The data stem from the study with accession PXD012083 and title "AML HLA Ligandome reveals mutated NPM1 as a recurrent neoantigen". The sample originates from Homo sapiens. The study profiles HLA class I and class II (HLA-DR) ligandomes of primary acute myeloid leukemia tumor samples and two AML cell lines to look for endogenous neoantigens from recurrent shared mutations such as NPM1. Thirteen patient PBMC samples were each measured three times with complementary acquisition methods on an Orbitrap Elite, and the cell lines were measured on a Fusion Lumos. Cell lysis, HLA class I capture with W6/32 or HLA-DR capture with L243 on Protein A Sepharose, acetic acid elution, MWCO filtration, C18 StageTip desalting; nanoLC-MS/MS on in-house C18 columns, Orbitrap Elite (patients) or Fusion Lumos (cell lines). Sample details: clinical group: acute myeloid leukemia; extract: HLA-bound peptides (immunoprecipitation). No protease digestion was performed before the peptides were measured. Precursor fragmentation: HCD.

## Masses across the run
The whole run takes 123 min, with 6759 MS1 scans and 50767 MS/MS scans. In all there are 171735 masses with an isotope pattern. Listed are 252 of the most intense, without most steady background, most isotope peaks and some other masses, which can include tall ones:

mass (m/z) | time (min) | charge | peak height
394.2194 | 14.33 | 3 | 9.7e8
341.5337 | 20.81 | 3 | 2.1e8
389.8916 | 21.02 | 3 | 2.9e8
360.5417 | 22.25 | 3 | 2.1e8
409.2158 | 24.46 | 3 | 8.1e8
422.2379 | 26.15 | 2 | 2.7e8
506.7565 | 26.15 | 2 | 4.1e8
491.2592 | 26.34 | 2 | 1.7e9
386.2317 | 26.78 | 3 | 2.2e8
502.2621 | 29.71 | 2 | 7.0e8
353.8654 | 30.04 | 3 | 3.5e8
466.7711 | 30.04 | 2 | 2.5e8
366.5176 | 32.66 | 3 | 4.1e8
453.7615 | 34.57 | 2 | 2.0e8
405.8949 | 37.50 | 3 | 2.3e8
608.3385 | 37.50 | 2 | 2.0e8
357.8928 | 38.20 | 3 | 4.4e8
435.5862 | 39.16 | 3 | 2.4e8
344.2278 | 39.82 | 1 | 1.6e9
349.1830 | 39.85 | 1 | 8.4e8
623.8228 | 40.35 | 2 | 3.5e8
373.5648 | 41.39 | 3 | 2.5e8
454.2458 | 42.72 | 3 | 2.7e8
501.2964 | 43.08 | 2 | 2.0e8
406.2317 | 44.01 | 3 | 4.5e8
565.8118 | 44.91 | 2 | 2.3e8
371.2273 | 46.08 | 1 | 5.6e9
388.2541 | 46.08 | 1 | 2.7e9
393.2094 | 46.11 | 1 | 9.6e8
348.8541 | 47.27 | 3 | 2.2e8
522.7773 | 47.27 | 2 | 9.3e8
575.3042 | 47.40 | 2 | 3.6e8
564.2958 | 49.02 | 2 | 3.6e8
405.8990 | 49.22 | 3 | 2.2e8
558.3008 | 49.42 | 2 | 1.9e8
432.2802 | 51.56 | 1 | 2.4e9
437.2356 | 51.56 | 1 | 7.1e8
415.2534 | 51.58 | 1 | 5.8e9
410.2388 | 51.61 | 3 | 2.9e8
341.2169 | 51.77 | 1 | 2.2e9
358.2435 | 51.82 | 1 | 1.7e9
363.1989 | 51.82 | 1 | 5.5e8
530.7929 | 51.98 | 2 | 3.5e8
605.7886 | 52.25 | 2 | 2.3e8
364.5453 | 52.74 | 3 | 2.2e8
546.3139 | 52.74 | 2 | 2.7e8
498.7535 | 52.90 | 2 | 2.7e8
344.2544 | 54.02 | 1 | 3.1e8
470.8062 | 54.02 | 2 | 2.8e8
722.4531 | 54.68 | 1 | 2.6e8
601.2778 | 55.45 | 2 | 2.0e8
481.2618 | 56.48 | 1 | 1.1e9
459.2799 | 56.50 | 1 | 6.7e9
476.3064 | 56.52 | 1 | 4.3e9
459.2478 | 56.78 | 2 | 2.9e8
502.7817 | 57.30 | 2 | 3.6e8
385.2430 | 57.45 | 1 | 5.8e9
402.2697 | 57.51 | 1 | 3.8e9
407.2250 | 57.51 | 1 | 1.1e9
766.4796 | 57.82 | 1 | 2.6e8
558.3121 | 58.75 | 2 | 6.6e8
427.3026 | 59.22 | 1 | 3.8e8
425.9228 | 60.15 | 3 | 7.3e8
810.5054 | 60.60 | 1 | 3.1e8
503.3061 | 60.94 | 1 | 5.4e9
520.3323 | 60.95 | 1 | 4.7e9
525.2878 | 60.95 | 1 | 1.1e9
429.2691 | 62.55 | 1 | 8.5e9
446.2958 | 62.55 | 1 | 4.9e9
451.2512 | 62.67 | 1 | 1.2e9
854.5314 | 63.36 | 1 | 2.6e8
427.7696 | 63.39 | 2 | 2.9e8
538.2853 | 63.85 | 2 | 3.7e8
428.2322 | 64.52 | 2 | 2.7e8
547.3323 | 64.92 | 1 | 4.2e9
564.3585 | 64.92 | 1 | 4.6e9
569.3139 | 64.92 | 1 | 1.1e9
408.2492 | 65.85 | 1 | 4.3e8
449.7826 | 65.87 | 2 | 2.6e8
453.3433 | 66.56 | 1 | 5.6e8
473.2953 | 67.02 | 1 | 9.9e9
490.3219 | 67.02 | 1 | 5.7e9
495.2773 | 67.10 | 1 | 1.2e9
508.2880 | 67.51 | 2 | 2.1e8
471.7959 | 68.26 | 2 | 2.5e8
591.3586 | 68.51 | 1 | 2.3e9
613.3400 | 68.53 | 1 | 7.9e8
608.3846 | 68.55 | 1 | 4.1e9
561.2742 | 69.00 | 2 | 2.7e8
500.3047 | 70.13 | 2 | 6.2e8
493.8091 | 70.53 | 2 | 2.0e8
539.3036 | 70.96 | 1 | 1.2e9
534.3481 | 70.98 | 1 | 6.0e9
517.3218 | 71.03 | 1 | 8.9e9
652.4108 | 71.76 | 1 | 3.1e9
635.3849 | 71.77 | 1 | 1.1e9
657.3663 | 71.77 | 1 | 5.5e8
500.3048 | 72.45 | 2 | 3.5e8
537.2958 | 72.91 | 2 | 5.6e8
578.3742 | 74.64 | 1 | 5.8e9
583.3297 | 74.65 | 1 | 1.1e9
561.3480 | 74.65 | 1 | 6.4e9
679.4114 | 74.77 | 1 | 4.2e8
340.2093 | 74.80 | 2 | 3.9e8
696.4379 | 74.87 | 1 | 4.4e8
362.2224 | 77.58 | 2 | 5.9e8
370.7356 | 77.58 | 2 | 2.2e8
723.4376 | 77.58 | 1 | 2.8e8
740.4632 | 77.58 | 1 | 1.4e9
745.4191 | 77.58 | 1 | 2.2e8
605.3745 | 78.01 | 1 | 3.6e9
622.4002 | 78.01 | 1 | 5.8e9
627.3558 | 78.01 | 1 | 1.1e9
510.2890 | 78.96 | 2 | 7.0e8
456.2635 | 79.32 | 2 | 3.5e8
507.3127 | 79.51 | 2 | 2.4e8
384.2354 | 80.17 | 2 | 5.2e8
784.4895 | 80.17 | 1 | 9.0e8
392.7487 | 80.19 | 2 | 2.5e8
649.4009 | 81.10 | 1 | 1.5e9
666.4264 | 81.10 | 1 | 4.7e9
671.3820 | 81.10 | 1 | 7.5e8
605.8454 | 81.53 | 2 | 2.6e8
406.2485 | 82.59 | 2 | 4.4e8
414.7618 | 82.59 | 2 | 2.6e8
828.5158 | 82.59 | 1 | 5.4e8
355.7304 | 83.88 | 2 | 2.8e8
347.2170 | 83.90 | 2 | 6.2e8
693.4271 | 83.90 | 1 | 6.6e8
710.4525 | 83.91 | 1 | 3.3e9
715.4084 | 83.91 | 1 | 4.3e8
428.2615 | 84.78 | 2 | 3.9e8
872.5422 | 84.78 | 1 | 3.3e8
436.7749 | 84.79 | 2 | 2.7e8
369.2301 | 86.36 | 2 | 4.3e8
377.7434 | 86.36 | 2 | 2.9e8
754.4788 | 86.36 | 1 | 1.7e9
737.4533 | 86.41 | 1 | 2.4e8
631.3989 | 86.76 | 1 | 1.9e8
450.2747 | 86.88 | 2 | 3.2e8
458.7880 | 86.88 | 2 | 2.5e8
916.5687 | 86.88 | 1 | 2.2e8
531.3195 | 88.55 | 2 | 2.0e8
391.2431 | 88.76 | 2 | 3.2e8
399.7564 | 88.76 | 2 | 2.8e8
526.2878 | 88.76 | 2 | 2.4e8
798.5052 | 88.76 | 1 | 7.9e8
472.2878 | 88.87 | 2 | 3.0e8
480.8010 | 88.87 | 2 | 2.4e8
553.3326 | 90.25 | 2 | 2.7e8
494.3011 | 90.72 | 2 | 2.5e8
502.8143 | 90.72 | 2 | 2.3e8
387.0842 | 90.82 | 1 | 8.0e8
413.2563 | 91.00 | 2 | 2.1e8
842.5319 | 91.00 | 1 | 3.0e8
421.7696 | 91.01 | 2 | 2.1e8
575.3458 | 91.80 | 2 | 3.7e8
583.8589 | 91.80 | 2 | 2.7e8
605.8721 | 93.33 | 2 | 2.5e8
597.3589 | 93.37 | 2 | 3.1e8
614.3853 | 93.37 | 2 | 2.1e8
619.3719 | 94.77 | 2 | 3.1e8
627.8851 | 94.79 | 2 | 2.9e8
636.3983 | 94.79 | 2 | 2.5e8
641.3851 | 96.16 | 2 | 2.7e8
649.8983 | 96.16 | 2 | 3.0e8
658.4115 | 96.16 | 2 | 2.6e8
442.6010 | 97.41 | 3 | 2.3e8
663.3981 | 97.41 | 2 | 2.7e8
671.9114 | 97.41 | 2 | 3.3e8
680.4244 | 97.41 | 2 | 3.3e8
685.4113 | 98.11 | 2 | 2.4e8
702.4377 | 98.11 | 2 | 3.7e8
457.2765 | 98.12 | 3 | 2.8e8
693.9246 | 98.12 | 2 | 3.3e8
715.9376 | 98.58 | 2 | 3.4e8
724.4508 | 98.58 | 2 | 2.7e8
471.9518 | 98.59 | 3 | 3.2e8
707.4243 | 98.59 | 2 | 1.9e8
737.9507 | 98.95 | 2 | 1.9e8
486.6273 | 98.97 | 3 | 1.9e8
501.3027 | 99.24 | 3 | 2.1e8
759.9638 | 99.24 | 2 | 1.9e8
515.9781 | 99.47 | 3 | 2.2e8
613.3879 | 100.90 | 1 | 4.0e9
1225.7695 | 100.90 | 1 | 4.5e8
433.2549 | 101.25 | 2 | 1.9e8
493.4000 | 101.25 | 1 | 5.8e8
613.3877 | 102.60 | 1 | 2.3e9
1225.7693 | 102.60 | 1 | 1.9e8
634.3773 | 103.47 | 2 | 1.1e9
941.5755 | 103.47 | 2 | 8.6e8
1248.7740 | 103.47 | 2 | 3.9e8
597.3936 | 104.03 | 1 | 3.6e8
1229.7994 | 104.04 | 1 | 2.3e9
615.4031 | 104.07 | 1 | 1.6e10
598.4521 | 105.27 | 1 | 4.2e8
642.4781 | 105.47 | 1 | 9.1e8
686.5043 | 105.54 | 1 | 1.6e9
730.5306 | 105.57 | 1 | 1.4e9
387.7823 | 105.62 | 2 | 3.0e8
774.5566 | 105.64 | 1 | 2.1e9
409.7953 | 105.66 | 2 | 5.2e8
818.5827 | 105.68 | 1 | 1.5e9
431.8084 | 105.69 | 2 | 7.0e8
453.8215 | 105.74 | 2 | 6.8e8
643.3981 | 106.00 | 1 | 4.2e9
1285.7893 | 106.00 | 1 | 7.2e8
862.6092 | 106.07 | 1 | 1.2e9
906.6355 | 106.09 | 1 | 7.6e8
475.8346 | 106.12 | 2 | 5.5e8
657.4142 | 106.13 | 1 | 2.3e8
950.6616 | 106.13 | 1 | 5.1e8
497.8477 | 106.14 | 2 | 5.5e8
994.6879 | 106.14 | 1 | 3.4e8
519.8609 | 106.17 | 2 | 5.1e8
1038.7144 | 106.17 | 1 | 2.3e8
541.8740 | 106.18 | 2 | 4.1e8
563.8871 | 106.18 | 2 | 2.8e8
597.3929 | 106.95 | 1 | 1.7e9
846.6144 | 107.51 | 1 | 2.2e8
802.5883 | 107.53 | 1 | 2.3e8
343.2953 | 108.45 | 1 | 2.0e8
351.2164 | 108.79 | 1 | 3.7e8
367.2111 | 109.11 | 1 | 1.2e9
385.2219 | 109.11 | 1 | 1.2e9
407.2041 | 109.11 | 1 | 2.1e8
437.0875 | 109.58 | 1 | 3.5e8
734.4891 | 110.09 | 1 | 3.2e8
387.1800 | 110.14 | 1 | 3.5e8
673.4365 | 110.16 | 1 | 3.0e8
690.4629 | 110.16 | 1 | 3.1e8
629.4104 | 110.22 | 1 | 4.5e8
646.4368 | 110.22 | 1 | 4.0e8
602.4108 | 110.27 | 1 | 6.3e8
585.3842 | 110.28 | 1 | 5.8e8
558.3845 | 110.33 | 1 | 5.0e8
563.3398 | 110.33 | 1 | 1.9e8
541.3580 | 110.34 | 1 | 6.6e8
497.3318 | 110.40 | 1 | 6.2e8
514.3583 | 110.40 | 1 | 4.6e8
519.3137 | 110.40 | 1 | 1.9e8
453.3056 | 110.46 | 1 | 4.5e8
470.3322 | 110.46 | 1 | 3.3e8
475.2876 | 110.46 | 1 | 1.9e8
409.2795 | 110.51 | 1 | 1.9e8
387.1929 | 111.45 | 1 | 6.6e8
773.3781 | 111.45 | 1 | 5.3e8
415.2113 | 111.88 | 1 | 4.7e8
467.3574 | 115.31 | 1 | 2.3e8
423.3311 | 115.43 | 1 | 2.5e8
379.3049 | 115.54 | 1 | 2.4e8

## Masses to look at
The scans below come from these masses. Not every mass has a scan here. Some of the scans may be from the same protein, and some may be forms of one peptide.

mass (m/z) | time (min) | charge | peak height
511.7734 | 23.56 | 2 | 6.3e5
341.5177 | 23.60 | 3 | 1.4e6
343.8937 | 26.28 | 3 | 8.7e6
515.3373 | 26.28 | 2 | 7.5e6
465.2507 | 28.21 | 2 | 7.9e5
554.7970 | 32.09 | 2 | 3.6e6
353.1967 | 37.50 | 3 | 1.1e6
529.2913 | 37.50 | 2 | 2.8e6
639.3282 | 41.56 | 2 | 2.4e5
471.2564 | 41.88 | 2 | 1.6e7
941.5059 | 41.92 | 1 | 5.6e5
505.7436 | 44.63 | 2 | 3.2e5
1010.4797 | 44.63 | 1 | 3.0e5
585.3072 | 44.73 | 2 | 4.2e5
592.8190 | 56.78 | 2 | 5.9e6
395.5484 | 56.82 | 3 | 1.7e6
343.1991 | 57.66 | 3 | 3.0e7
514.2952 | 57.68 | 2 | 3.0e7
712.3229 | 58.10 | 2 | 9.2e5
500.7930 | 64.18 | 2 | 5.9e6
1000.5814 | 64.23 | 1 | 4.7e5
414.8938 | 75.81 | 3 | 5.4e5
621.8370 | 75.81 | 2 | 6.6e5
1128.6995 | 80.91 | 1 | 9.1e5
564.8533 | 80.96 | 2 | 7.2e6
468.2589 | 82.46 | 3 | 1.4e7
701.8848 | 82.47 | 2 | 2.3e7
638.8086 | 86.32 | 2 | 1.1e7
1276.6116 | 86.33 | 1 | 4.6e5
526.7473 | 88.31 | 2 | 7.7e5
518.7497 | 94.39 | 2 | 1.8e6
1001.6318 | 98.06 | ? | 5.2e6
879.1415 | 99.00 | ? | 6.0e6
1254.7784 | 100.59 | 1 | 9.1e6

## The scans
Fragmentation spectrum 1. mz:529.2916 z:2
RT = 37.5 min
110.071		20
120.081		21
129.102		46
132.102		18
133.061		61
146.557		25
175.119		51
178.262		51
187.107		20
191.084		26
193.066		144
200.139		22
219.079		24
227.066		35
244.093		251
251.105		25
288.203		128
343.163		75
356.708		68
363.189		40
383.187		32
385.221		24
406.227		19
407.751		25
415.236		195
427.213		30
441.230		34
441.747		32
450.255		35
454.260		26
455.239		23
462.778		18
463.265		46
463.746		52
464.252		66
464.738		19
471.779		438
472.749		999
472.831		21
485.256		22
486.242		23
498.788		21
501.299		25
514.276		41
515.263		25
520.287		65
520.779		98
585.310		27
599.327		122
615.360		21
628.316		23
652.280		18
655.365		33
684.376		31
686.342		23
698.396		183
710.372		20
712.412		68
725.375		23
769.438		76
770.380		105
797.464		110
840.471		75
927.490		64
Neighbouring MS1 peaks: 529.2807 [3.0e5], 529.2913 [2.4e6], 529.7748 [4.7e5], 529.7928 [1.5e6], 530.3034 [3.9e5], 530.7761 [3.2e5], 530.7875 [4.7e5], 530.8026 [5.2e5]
Marked peaks: {"132.10": "y1", "227.07": "b2-NH3", "244.09": "b2", "288.20": "y2", "343.16": "b3", "385.22": "y3-H2O", "407.75": "y7++", "462.78": "y8-H2O++", "463.27": "y8-NH3++", "463.75": "b8++", "471.78": "y8++", "485.26": "int GRDR", "520.29": "parent-H2O++", "520.78": "parent-NH3++", "599.33": "y5-NH3", "698.40": "y6-NH3", "770.38": "b7", "797.46": "y7-NH3"}
Candidates, best first: {"DQVVGRDRL": "99%"}

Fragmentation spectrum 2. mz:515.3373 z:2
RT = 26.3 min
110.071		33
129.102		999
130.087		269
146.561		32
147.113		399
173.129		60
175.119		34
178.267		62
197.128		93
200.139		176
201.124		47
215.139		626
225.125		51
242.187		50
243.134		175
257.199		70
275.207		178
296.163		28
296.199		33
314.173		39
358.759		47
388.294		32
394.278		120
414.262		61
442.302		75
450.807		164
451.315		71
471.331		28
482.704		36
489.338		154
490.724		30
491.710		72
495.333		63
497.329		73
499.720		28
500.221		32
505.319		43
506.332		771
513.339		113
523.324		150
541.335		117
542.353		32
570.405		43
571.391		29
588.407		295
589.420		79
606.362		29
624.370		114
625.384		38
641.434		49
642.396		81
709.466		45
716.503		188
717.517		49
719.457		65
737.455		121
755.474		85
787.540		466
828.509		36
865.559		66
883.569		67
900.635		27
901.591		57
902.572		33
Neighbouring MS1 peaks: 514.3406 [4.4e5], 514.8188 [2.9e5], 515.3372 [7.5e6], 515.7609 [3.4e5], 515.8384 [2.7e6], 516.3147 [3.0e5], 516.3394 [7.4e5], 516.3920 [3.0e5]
Marked peaks: {"129.10": "y1-H2O", "130.09": "y1-NH3", "147.11": "y1", "173.13": "int VT-CO", "200.14": "int AK", "201.12": "int VT", "215.14": "a2", "225.13": "b2-H2O", "242.19": "int IK", "243.13": "b2", "257.20": "y2-H2O", "275.21": "y2", "296.16": "b3-H2O", "314.17": "b3", "358.76": "y6++", "388.29": "y3", "394.28": "y7++", "442.30": "y8-NH3++", "471.33": "y4-H2O", "489.34": "y4", "506.33": "parent-H2O++", "513.34": "a5", "523.32": "b5-H2O", "541.34": "b5", "570.41": "y5-H2O", "571.39": "y5-NH3", "588.41": "y5", "624.37": "b6-H2O", "716.50": "y6", "737.46": "b7-H2O", "755.47": "b7", "787.54": "y7", "865.56": "b8-H2O", "883.57": "b8", "900.64": "y8"}
Candidates, best first: {"ELAKVTIKK": "99%"}

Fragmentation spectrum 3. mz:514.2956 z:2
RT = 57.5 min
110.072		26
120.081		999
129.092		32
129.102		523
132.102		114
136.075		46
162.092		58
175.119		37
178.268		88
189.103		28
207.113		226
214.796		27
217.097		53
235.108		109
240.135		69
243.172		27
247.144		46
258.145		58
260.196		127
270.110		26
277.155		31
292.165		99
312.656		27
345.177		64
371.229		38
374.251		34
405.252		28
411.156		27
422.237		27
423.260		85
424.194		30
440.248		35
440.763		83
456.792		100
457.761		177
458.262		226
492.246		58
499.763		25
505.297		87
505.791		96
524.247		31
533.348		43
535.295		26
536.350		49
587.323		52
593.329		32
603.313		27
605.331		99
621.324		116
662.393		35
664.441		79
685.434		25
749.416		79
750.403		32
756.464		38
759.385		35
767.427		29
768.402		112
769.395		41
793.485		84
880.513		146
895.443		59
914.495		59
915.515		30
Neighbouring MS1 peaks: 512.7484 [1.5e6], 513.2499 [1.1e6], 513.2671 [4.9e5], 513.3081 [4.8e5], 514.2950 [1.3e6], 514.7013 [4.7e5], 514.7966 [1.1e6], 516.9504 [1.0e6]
Marked peaks: {"120.08": "immonium F", "132.10": "y1", "136.08": "immonium Y", "207.11": "a2", "217.10": "b2-H2O", "235.11": "b2", "240.14": "int EK-H2O", "243.17": "y2-NH3", "258.15": "int EK", "260.20": "y2", "277.16": "int IY", "292.17": "int YK", "345.18": "int SEK", "371.23": "int EKI", "405.25": "y3-H2O", "423.26": "y3", "440.76": "y7++", "458.26": "int SEKI", "492.25": "b4", "505.30": "parent-H2O++", "505.79": "parent-NH3++", "533.35": "int KIYK", "536.35": "y4", "587.32": "b5-H2O", "605.33": "b5", "664.44": "y5", "768.40": "b6", "793.49": "y6", "880.51": "y7"}
Candidates, best first: {"FSEKIYKL": "99%"}

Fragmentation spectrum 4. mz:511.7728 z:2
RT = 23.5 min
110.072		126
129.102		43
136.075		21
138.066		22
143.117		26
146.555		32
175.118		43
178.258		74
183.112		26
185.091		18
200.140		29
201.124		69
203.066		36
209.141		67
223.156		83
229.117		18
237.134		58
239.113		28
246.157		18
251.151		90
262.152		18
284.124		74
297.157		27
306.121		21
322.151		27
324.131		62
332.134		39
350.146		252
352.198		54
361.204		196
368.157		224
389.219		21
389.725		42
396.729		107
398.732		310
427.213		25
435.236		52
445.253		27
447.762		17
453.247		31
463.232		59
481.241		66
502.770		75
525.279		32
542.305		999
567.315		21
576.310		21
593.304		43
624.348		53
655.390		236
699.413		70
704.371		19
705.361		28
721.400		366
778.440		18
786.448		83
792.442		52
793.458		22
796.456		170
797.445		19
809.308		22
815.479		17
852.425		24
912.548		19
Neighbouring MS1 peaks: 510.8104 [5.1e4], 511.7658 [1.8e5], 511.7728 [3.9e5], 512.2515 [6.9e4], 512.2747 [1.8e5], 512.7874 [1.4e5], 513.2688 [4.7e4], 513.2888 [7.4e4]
Marked peaks: {"110.07": "immonium H", "175.12": "y1", "223.16": "int HL-CO", "239.11": "int TH", "246.16": "y2", "251.15": "int HL", "297.16": "int PAQ", "350.15": "b3-H2O", "352.20": "int THL", "368.16": "b3", "396.73": "y7++", "445.25": "y4", "453.25": "a4", "463.23": "b4-H2O", "481.24": "b4", "502.77": "parent-H2O++", "525.28": "y5-NH3", "542.31": "y5", "655.39": "y6", "792.44": "y7"}
Candidates, best first: {"ETHLPAQAR": "99%"}

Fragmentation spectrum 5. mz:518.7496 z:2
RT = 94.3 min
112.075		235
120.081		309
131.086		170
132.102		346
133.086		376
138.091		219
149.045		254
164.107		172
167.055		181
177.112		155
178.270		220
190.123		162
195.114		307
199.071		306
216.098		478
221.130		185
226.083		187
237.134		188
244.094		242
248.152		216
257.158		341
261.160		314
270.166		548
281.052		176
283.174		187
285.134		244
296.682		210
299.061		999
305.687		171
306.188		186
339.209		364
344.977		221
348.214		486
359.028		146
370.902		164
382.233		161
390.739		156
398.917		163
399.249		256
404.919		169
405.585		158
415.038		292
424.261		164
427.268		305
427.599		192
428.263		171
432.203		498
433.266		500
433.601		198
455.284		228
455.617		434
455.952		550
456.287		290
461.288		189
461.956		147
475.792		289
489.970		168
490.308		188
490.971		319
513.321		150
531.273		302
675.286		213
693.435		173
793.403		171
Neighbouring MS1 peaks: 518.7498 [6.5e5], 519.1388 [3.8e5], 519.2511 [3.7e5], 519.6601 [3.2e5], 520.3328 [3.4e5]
Marked peaks: {"120.08": "immonium F", "132.10": "y1", "216.10": "a2", "226.08": "b2-H2O", "244.09": "b2", "675.29": "b5", "793.40": "y6"}
Candidates, best first: {"NEFFHVML": "75%"}

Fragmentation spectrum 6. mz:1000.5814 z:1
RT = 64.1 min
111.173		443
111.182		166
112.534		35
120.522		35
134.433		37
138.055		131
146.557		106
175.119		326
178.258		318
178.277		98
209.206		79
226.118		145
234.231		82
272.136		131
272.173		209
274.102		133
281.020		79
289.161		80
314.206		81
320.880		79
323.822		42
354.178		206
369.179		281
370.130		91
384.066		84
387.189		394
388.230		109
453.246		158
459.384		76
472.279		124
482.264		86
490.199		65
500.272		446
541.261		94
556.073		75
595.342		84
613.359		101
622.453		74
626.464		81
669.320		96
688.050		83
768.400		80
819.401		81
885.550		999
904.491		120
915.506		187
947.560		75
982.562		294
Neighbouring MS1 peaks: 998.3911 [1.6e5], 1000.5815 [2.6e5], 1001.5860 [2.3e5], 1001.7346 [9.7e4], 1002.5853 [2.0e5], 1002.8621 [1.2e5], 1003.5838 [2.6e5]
Marked peaks: {"175.12": "y1", "274.10": "b3", "289.16": "y2", "314.21": "int SLL", "369.18": "b4-H2O", "387.19": "b4", "388.23": "y3", "472.28": "a5", "482.26": "b5-H2O", "500.27": "b5", "595.34": "b6-H2O", "613.36": "b6", "885.55": "y8", "982.56": "parent-H2O"}
Candidates, best first: {"DASLLIVNR": "99%"}

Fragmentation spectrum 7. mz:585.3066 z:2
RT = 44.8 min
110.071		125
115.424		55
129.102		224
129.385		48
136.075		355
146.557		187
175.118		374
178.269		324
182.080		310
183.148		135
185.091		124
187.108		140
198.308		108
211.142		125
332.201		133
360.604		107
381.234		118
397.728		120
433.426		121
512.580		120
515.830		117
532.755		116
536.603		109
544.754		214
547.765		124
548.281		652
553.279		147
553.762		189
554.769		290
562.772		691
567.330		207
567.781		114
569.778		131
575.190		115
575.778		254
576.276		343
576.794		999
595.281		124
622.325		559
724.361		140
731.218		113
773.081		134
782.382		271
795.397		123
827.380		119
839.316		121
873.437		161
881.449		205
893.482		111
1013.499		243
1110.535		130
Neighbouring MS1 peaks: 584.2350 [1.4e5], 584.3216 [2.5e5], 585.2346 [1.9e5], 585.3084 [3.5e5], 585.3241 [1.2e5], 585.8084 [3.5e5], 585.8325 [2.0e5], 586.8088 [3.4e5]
Marked peaks: {"136.08": "immonium Y", "175.12": "y1", "548.28": "b4", "576.79": "parent-NH3++", "622.33": "y5", "782.38": "b6", "881.45": "b7", "1013.50": "y8"}
Candidates, best first: {"RLYDAYVNR": "85%"}

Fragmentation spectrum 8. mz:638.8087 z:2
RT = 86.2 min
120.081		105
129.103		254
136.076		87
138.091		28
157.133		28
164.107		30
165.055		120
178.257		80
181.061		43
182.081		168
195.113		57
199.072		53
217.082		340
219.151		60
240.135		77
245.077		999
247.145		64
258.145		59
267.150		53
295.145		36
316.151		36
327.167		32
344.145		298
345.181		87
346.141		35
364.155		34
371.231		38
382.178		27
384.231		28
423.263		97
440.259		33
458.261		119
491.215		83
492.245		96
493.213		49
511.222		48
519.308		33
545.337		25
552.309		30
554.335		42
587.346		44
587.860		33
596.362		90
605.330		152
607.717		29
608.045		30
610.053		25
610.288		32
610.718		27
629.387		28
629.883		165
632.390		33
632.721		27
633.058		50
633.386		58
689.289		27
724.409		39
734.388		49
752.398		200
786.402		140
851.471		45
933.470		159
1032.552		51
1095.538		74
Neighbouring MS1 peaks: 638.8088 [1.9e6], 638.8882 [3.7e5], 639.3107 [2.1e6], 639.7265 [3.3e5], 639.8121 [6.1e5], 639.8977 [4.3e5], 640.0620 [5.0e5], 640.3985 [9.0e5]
Marked peaks: {"120.08": "immonium F", "136.08": "immonium Y", "182.08": "y1", "217.08": "a2", "219.15": "int VF-CO", "240.14": "int EK-H2O", "245.08": "b2", "247.15": "int VF", "258.15": "int EK", "267.15": "int FF-CO", "295.15": "int FF", "316.15": "a3", "344.15": "b3", "371.23": "int EKI", "382.18": "int FFS", "423.26": "y3", "458.26": "int SEKI", "491.22": "b4", "492.25": "int FSEK", "511.22": "int FFSE", "552.31": "y4", "786.40": "y6", "933.47": "y7", "1032.55": "y8", "1095.54": "b9"}
Candidates, best first: {"DEVFFSEKIY": "99%"}

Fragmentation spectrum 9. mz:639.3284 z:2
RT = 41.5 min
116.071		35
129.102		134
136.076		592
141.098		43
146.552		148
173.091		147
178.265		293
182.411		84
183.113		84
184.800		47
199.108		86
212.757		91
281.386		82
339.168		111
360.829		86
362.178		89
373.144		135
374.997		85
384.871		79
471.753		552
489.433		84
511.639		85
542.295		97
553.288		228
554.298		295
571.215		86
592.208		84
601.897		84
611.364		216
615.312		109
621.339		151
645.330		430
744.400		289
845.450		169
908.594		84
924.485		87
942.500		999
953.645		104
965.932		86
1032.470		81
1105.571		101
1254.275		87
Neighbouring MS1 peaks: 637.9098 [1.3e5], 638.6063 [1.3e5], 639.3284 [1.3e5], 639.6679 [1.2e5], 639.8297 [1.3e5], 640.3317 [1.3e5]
Marked peaks: {"136.08": "immonium Y", "173.09": "b2", "199.11": "int PT", "471.75": "y9++", "553.29": "y10++", "615.31": "b6-H2O", "645.33": "y6", "744.40": "y7", "845.45": "y8", "924.49": "y9-H2O", "942.50": "y9", "1105.57": "y10"}
Candidates, best first: {"ATYPTVGQTSPR": "90%"}

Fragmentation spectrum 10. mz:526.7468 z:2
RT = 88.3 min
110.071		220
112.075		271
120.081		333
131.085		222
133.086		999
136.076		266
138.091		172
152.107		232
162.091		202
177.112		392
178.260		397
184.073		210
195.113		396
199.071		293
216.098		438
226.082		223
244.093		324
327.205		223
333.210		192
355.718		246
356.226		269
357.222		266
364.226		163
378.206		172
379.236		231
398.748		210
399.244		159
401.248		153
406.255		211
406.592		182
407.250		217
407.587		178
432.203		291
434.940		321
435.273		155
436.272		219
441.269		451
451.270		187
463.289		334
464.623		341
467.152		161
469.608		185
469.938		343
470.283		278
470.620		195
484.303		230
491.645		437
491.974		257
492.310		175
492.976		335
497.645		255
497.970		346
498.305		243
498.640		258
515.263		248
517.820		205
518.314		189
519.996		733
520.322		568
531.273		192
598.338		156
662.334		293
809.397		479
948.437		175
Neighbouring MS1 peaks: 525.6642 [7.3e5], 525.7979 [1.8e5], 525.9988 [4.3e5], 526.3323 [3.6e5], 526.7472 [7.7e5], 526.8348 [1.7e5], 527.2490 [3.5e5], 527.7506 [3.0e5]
Marked peaks: {"110.07": "immonium H", "120.08": "immonium F", "216.10": "a2", "226.08": "b2-H2O", "244.09": "b2", "378.21": "y3", "451.27": "y4-CH4SO", "515.26": "y4", "598.34": "y5-CH4SO", "662.33": "y5", "809.40": "y6"}
Candidates, best first: {"NEFFHVM[Oxidation]L": "98%"}

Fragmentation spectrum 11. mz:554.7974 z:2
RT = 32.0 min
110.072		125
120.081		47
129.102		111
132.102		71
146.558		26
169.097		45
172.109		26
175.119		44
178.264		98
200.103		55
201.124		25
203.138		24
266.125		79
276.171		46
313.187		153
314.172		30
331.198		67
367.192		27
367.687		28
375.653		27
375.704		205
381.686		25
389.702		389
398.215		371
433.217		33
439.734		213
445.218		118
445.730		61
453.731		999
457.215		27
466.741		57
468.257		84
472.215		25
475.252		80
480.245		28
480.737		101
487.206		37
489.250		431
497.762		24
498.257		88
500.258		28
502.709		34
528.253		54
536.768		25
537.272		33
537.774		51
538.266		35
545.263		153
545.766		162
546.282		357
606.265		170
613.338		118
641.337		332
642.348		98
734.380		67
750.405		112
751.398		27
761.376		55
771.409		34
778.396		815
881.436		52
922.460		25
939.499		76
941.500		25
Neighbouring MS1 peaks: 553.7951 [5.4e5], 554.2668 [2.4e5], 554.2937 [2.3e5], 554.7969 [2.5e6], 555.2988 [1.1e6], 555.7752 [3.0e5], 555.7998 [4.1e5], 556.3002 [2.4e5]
Marked peaks: {"110.07": "immonium H", "132.10": "y1", "172.11": "int QA-CO", "200.10": "int QA", "203.14": "y2", "266.13": "int HQ", "313.19": "y3-H2O", "314.17": "y3-NH3", "331.20": "y3", "389.70": "b7++", "445.22": "b8-NH3++", "453.73": "b8++", "457.22": "b4", "468.26": "y4", "480.25": "b9-H2O++", "480.74": "b9-NH3++", "489.25": "b9++", "500.26": "a5", "528.25": "b5", "546.28": "parent-NH3++", "641.34": "b6", "750.41": "a7", "761.38": "b7-NH3", "778.40": "b7"}
Candidates, best first: {"NGERAIHQAL": "95%"}

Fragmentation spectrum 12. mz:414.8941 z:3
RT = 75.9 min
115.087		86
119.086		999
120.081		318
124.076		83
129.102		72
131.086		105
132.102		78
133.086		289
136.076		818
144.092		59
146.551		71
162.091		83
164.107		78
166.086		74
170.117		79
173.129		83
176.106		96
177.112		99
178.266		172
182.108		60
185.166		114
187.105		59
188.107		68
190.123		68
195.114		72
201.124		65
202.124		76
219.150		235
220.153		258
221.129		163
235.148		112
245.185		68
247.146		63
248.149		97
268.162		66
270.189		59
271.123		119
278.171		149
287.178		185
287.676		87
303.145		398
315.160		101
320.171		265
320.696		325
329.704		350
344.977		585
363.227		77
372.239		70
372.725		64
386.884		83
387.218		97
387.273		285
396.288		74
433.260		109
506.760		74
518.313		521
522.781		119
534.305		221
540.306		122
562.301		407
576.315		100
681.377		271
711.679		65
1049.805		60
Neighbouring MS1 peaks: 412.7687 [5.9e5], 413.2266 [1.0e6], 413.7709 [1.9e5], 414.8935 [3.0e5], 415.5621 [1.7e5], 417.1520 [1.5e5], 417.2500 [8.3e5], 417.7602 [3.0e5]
Marked peaks: {"132.10": "y1", "136.08": "immonium Y", "303.15": "b2-NH3", "320.17": "b2", "387.22": "int MRV", "387.27": "y3", "433.26": "b3", "506.76": "b7++", "518.31": "y4", "534.31": "a4", "540.31": "y8++", "562.30": "b4", "681.38": "y5"}
Candidates, best first: {"YRLEYMRVL": "99%"}

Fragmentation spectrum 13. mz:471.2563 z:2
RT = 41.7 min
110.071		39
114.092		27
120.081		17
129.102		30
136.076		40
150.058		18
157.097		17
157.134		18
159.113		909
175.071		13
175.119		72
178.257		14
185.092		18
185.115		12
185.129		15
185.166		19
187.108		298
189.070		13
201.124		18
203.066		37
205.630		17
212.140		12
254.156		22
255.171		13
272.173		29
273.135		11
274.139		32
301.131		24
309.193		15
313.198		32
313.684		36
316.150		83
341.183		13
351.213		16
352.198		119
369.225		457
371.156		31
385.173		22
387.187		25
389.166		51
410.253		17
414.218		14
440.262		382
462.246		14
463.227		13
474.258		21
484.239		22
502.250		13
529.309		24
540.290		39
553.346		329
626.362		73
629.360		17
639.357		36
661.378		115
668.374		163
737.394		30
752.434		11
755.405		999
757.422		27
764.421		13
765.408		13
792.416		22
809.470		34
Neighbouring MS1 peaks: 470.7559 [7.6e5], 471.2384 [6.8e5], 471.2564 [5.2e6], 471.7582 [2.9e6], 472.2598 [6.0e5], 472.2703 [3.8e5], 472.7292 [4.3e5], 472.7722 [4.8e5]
Marked peaks: {"157.13": "int LA-CO", "159.11": "a2", "175.07": "int SD-CO", "175.12": "y1", "185.13": "int LA", "187.11": "b2", "203.07": "int SD", "272.17": "y2", "274.14": "b3", "316.15": "int SDL", "351.21": "y3-H2O", "352.20": "y3-NH3", "369.23": "y3", "371.16": "b4-H2O", "387.19": "int SDLA", "389.17": "b4", "440.26": "y4", "474.26": "a5", "484.24": "b5-H2O", "502.25": "b5", "553.35": "y5", "668.37": "y6", "737.39": "y7-H2O", "755.41": "y7"}
Candidates, best first: {"SVSDLAPPR": "99%"}

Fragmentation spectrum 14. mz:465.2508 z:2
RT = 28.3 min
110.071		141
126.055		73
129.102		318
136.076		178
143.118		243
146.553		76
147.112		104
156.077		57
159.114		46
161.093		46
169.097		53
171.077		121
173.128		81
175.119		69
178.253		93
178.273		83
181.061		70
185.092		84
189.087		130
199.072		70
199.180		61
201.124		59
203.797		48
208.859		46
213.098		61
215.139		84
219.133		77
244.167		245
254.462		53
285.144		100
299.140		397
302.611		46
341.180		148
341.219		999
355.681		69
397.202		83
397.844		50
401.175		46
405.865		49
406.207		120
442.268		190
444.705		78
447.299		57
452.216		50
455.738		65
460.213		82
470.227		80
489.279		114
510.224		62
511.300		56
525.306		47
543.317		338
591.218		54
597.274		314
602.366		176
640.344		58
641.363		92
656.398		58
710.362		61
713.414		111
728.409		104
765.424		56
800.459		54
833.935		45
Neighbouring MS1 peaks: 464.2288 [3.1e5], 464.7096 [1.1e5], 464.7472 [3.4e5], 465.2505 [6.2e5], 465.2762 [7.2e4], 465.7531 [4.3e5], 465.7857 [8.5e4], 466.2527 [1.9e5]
Marked peaks: {"129.10": "y1-H2O", "147.11": "y1", "189.09": "a2", "199.07": "b2-H2O", "244.17": "y2", "341.22": "y3", "442.27": "y4", "470.23": "b5-H2O", "525.31": "y5-H2O", "543.32": "y5", "656.40": "y6", "713.41": "y7", "800.46": "y8"}
Candidates, best first: {"ESGITTPPK": "99%"}

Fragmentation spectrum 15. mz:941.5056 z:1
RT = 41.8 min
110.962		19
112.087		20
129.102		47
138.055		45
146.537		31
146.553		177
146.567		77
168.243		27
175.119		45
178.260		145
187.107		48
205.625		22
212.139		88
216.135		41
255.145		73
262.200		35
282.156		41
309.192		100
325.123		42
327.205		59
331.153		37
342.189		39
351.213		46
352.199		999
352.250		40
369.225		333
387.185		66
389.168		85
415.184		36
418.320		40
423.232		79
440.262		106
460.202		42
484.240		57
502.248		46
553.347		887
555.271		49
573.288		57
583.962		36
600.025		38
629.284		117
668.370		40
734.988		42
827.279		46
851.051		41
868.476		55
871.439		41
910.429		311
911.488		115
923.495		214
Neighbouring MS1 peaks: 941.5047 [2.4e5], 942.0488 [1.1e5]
The same neutral mass as scan 13, in a different charge state and at about the same time. Recurring here: scan 13's b2, b4, b5, y1, y3, y4, y5 and y6.
Marked peaks: {"112.09": "immonium R-NH3", "175.12": "y1", "187.11": "b2", "351.21": "y3-H2O", "369.23": "y3", "387.19": "int SDLA", "389.17": "b4", "423.23": "y4-NH3", "440.26": "y4", "484.24": "b5-H2O", "502.25": "b5", "553.35": "y5", "555.27": "b6-H2O", "573.29": "b6", "668.37": "y6", "923.50": "parent-H2O"}
Candidates, best first: {"SVSDLAPPR": "99%"}

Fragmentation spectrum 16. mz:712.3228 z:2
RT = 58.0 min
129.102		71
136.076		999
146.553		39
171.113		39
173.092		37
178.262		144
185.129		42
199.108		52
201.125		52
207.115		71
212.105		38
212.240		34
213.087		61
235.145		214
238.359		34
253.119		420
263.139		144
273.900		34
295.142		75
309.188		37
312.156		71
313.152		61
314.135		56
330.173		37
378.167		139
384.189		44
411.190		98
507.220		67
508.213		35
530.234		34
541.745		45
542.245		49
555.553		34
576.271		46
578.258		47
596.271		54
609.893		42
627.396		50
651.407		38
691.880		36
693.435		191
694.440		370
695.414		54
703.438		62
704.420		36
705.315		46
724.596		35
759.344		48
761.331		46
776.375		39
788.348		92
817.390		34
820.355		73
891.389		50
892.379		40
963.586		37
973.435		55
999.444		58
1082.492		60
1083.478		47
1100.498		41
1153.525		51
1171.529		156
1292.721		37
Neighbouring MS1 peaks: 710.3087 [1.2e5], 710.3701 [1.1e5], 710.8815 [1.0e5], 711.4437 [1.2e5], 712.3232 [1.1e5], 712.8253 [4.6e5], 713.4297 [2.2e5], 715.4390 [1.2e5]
Marked peaks: {"136.08": "immonium Y", "171.11": "int PT-CO", "173.09": "int TA", "199.11": "int PT", "212.11": "int PN", "213.09": "int DP", "235.15": "a2", "253.12": "y2", "263.14": "b2", "295.14": "int PNT-H2O", "312.16": "int VDP", "313.15": "int PNT", "314.14": "int DPT", "378.17": "b3", "384.19": "int PNTA", "411.19": "int DPTP", "576.27": "b5", "596.27": "int PDPNTA", "788.35": "b7", "999.44": "b9", "1100.50": "b10", "1153.53": "b11-H2O", "1171.53": "b11"}
Candidates, best first: {"YVDPTPDPNTAYA": "99%"}

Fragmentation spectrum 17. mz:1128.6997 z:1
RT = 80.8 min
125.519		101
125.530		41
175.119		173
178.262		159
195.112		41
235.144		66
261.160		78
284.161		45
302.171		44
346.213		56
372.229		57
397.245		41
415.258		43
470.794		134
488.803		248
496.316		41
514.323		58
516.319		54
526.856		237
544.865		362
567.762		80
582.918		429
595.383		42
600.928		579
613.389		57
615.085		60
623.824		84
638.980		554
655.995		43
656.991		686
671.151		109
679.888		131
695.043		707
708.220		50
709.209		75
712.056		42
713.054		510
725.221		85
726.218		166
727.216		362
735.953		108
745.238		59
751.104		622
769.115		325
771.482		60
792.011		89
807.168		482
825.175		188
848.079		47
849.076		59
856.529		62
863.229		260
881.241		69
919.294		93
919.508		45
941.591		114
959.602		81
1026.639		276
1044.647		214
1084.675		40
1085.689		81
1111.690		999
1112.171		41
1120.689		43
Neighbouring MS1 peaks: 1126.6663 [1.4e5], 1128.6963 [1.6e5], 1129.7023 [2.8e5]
Marked peaks: {"175.12": "y1", "302.17": "b3", "415.26": "b4", "496.32": "b5-H2O", "514.32": "b5", "516.32": "y4", "595.38": "b6-H2O", "613.39": "b6", "1111.69": "parent-NH3"}
Candidates, best first: {"ITSIVVLVER": "90%"}

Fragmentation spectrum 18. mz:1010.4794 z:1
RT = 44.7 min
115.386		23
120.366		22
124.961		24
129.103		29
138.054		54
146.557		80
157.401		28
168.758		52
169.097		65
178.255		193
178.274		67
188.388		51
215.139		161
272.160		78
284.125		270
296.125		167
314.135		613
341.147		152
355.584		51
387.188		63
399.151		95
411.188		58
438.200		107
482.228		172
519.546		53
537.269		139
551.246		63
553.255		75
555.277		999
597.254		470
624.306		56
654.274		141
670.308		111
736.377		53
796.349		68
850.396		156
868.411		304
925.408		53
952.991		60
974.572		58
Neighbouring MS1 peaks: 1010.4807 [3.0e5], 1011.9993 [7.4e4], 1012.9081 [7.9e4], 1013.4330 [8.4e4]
Marked peaks: {"169.10": "int AP", "215.14": "y2", "272.16": "y3", "284.13": "int DPA", "296.13": "int PTD-H2O", "314.14": "int PTD", "341.15": "int PADG", "387.19": "y4", "399.15": "int DPAD", "411.19": "int PTDP", "438.20": "b5-H2O", "482.23": "int PTDPA", "537.27": "y6-H2O", "553.26": "b6", "555.28": "y6", "597.25": "int PTDPAD", "624.31": "b7", "670.31": "y7", "796.35": "b9", "850.40": "y9-H2O", "868.41": "y9"}
Candidates, best first: {"AAPTDPADGPV": "99%"}

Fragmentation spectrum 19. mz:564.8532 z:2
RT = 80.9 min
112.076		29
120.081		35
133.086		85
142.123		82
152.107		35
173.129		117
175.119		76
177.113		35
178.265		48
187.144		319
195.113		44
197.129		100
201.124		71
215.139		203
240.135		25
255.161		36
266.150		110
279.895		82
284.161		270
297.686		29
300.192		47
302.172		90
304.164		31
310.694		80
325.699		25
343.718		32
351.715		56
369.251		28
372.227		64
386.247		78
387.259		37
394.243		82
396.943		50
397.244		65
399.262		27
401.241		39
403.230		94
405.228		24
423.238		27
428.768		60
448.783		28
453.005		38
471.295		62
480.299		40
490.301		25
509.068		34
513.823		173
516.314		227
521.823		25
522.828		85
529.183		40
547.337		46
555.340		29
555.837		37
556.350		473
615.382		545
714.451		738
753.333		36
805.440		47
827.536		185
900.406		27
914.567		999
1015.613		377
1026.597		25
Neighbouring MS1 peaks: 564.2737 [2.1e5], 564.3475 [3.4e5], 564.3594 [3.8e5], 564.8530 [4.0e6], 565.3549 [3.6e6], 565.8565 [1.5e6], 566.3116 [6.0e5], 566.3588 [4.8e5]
The same neutral mass as scan 17, at another charge and at about the same time. The peaks in common include scan 17's b3, y1 and y4.
Marked peaks: {"173.13": "int SI-CO", "175.12": "y1", "187.14": "a2", "197.13": "b2-H2O", "201.12": "int SI", "215.14": "b2", "284.16": "b3-H2O", "300.19": "int SIV", "302.17": "b3", "304.16": "y2", "397.24": "b4-H2O", "399.26": "int SIVV", "401.24": "int TSIV", "403.23": "y3", "448.78": "y8-H2O++", "516.31": "y4", "615.38": "y5", "714.45": "y6", "827.54": "y7", "914.57": "y8", "1015.61": "y9"}
Candidates, best first: {"ITSIVVLVER": "99%"}

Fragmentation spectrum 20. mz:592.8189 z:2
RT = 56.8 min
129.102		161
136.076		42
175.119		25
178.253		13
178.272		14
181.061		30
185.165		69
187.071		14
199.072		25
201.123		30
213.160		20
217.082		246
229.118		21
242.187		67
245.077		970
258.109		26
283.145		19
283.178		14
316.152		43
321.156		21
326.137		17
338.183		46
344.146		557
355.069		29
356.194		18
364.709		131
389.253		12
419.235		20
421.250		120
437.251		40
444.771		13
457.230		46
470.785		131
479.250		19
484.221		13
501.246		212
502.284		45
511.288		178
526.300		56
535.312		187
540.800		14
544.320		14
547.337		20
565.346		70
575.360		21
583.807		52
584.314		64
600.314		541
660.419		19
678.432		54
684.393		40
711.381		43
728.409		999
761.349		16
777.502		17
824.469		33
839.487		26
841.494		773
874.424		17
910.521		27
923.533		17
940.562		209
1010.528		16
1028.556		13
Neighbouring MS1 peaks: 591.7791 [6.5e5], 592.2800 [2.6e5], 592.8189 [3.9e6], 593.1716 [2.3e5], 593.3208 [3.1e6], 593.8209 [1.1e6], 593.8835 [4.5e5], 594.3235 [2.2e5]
Marked peaks: {"136.08": "immonium Y", "185.17": "int VI-CO", "201.12": "int EV-CO", "213.16": "int VI", "217.08": "a2", "229.12": "int EV", "242.19": "int IK", "245.08": "b2", "316.15": "a3", "321.16": "y2-NH3", "326.14": "b3-H2O", "338.18": "y2", "344.15": "b3", "356.19": "y5-NH3++", "364.71": "y5++", "421.25": "y6++", "457.23": "b4", "470.79": "y7++", "484.22": "y3-NH3", "501.25": "y3", "502.28": "b8++", "526.30": "y8-H2O++", "535.31": "y8++", "547.34": "int KVYR", "600.31": "y4", "684.39": "b6", "711.38": "y5-NH3", "728.41": "y5", "824.47": "y6-NH3", "841.49": "y6", "923.53": "y7-NH3", "940.56": "y7"}
Candidates, best first: {"DEVIKVYRY": "99%"}

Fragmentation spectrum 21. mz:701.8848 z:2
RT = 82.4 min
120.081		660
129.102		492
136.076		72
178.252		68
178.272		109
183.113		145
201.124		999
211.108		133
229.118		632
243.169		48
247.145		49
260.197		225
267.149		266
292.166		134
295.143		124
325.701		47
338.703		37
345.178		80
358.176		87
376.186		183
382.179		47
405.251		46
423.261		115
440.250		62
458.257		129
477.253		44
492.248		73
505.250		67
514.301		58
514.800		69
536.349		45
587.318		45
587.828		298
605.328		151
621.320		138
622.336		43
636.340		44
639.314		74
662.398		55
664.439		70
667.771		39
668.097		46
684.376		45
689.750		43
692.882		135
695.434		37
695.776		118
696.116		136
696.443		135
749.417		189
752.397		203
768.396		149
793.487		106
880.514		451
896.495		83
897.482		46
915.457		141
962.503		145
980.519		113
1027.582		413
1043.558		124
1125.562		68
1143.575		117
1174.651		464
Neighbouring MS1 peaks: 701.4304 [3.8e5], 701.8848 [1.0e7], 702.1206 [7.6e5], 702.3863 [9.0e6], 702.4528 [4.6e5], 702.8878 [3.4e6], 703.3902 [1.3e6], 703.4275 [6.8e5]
Relative to scan 3, the neutral mass is about 375.18 Da heavier. The peaks in common include that scan's y2, y3, y4, y5, y6 and y7. Shifted by that mass: that scan's b5 to 980.52 (b8 here), b6 to 1143.58 (b9 here).
Marked peaks: {"120.08": "immonium F", "136.08": "immonium Y", "201.12": "a2", "211.11": "b2-H2O", "229.12": "b2", "243.17": "y2-NH3", "247.15": "int VF", "260.20": "y2", "267.15": "int FF-CO", "292.17": "int YK", "295.14": "int FF", "345.18": "int SEK", "358.18": "b3-H2O", "376.19": "b3", "382.18": "int FFS", "405.25": "y3-H2O", "423.26": "y3", "492.25": "int FSEK", "505.25": "b4-H2O", "514.30": "y8++", "514.80": "y8++ isotope", "536.35": "y4", "587.83": "y9++", "636.34": "b10++", "664.44": "y5", "692.88": "parent-H2O++", "793.49": "y6", "880.51": "y7", "962.50": "b8-H2O", "980.52": "b8", "1027.58": "y8", "1125.56": "b9-H2O", "1143.58": "b9", "1174.65": "y9"}
Candidates, best first: {"EVFFSEKIYKL": "99%"}

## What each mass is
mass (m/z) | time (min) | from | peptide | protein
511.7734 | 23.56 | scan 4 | ETHLPAQAR | BUB1
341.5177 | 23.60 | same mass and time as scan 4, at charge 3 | ETHLPAQAR | BUB1
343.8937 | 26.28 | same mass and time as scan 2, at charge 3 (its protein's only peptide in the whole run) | ELAKVTIKK | HYPK (rests on one peptide)
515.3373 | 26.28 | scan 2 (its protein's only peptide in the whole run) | ELAKVTIKK | HYPK (rests on one peptide)
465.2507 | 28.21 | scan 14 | ESGITTPPK | NF1
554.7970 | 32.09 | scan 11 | NGERAIHQAL | CYP1B1
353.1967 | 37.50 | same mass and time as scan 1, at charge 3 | DQVVGRDRL | CYP1B1
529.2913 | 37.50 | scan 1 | DQVVGRDRL | CYP1B1
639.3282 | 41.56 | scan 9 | ATYPTVGQTSPR | NF1
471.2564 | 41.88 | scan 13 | SVSDLAPPR | ANAPC16
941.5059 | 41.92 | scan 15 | SVSDLAPPR | ANAPC16
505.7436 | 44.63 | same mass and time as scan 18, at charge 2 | AAPTDPADGPV | PLP2
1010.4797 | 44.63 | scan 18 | AAPTDPADGPV | PLP2
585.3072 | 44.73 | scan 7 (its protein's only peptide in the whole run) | RLYDAYVNR | EFCAB3 (rests on one peptide)
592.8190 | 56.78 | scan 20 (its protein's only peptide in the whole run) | DEVIKVYRY | ALDH1B1 (rests on one peptide)
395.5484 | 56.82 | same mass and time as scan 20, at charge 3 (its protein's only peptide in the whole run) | DEVIKVYRY | ALDH1B1 (rests on one peptide)
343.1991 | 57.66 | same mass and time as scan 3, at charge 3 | FSEKIYKL | PSMA4
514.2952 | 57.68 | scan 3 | FSEKIYKL | PSMA4
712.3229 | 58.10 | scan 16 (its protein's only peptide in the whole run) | YVDPTPDPNTAYA | SYNGR2 (rests on one peptide)
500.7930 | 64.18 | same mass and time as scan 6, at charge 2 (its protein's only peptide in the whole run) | DASLLIVNR | RNF20 (rests on one peptide)
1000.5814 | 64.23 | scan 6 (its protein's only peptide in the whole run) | DASLLIVNR | RNF20 (rests on one peptide)
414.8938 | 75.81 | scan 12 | YRLEYMRVL | PI4KA
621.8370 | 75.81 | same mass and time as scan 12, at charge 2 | YRLEYMRVL | PI4KA
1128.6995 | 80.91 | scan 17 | ITSIVVLVER | PLP2
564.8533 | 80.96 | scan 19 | ITSIVVLVER | PLP2
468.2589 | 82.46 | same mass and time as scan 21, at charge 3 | EVFFSEKIYKL | PSMA4
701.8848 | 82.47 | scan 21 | EVFFSEKIYKL | PSMA4
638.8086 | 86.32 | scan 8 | DEVFFSEKIY | PSMA4
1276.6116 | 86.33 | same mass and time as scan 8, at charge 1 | DEVFFSEKIY | PSMA4
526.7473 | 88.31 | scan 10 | NEFFHVM[Oxidation]L | BUB1
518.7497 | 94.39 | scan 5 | NEFFHVML (uncertain) | BUB1, if the peptide is right
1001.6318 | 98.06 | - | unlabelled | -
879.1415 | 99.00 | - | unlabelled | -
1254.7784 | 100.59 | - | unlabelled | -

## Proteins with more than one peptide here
- Scans 1 and 11: 2 peptides of Cytochrome P450 1B1 (CYP1B1, Q16678). These scans cover residues 98-107 and 361-369 of its 543 residues.
- Scans 3, 8 and 21: 3 peptides of Proteasome subunit alpha type-4 (PSMA4, P25789). These scans cover residues 57-68 of its 261 residues.
- Scans 4 and 10: 2 peptides of Mitotic checkpoint serine/threonine-protein kinase BUB1 (BUB1, O43683). These scans cover residues 149-157 and 1029-1036 of its 1085 residues. Scan 5 may belong here too.
- Scans 9 and 14: 2 peptides of Neurofibromin (NF1, P21359). These scans cover residues 2506-2517 and 2560-2568 of its 2839 residues.
- Scans 17, 18 and 19: 2 peptides of Proteolipid protein 2 (PLP2, Q04941). These scans cover residues 97-106 and 142-152 of its 152 residues.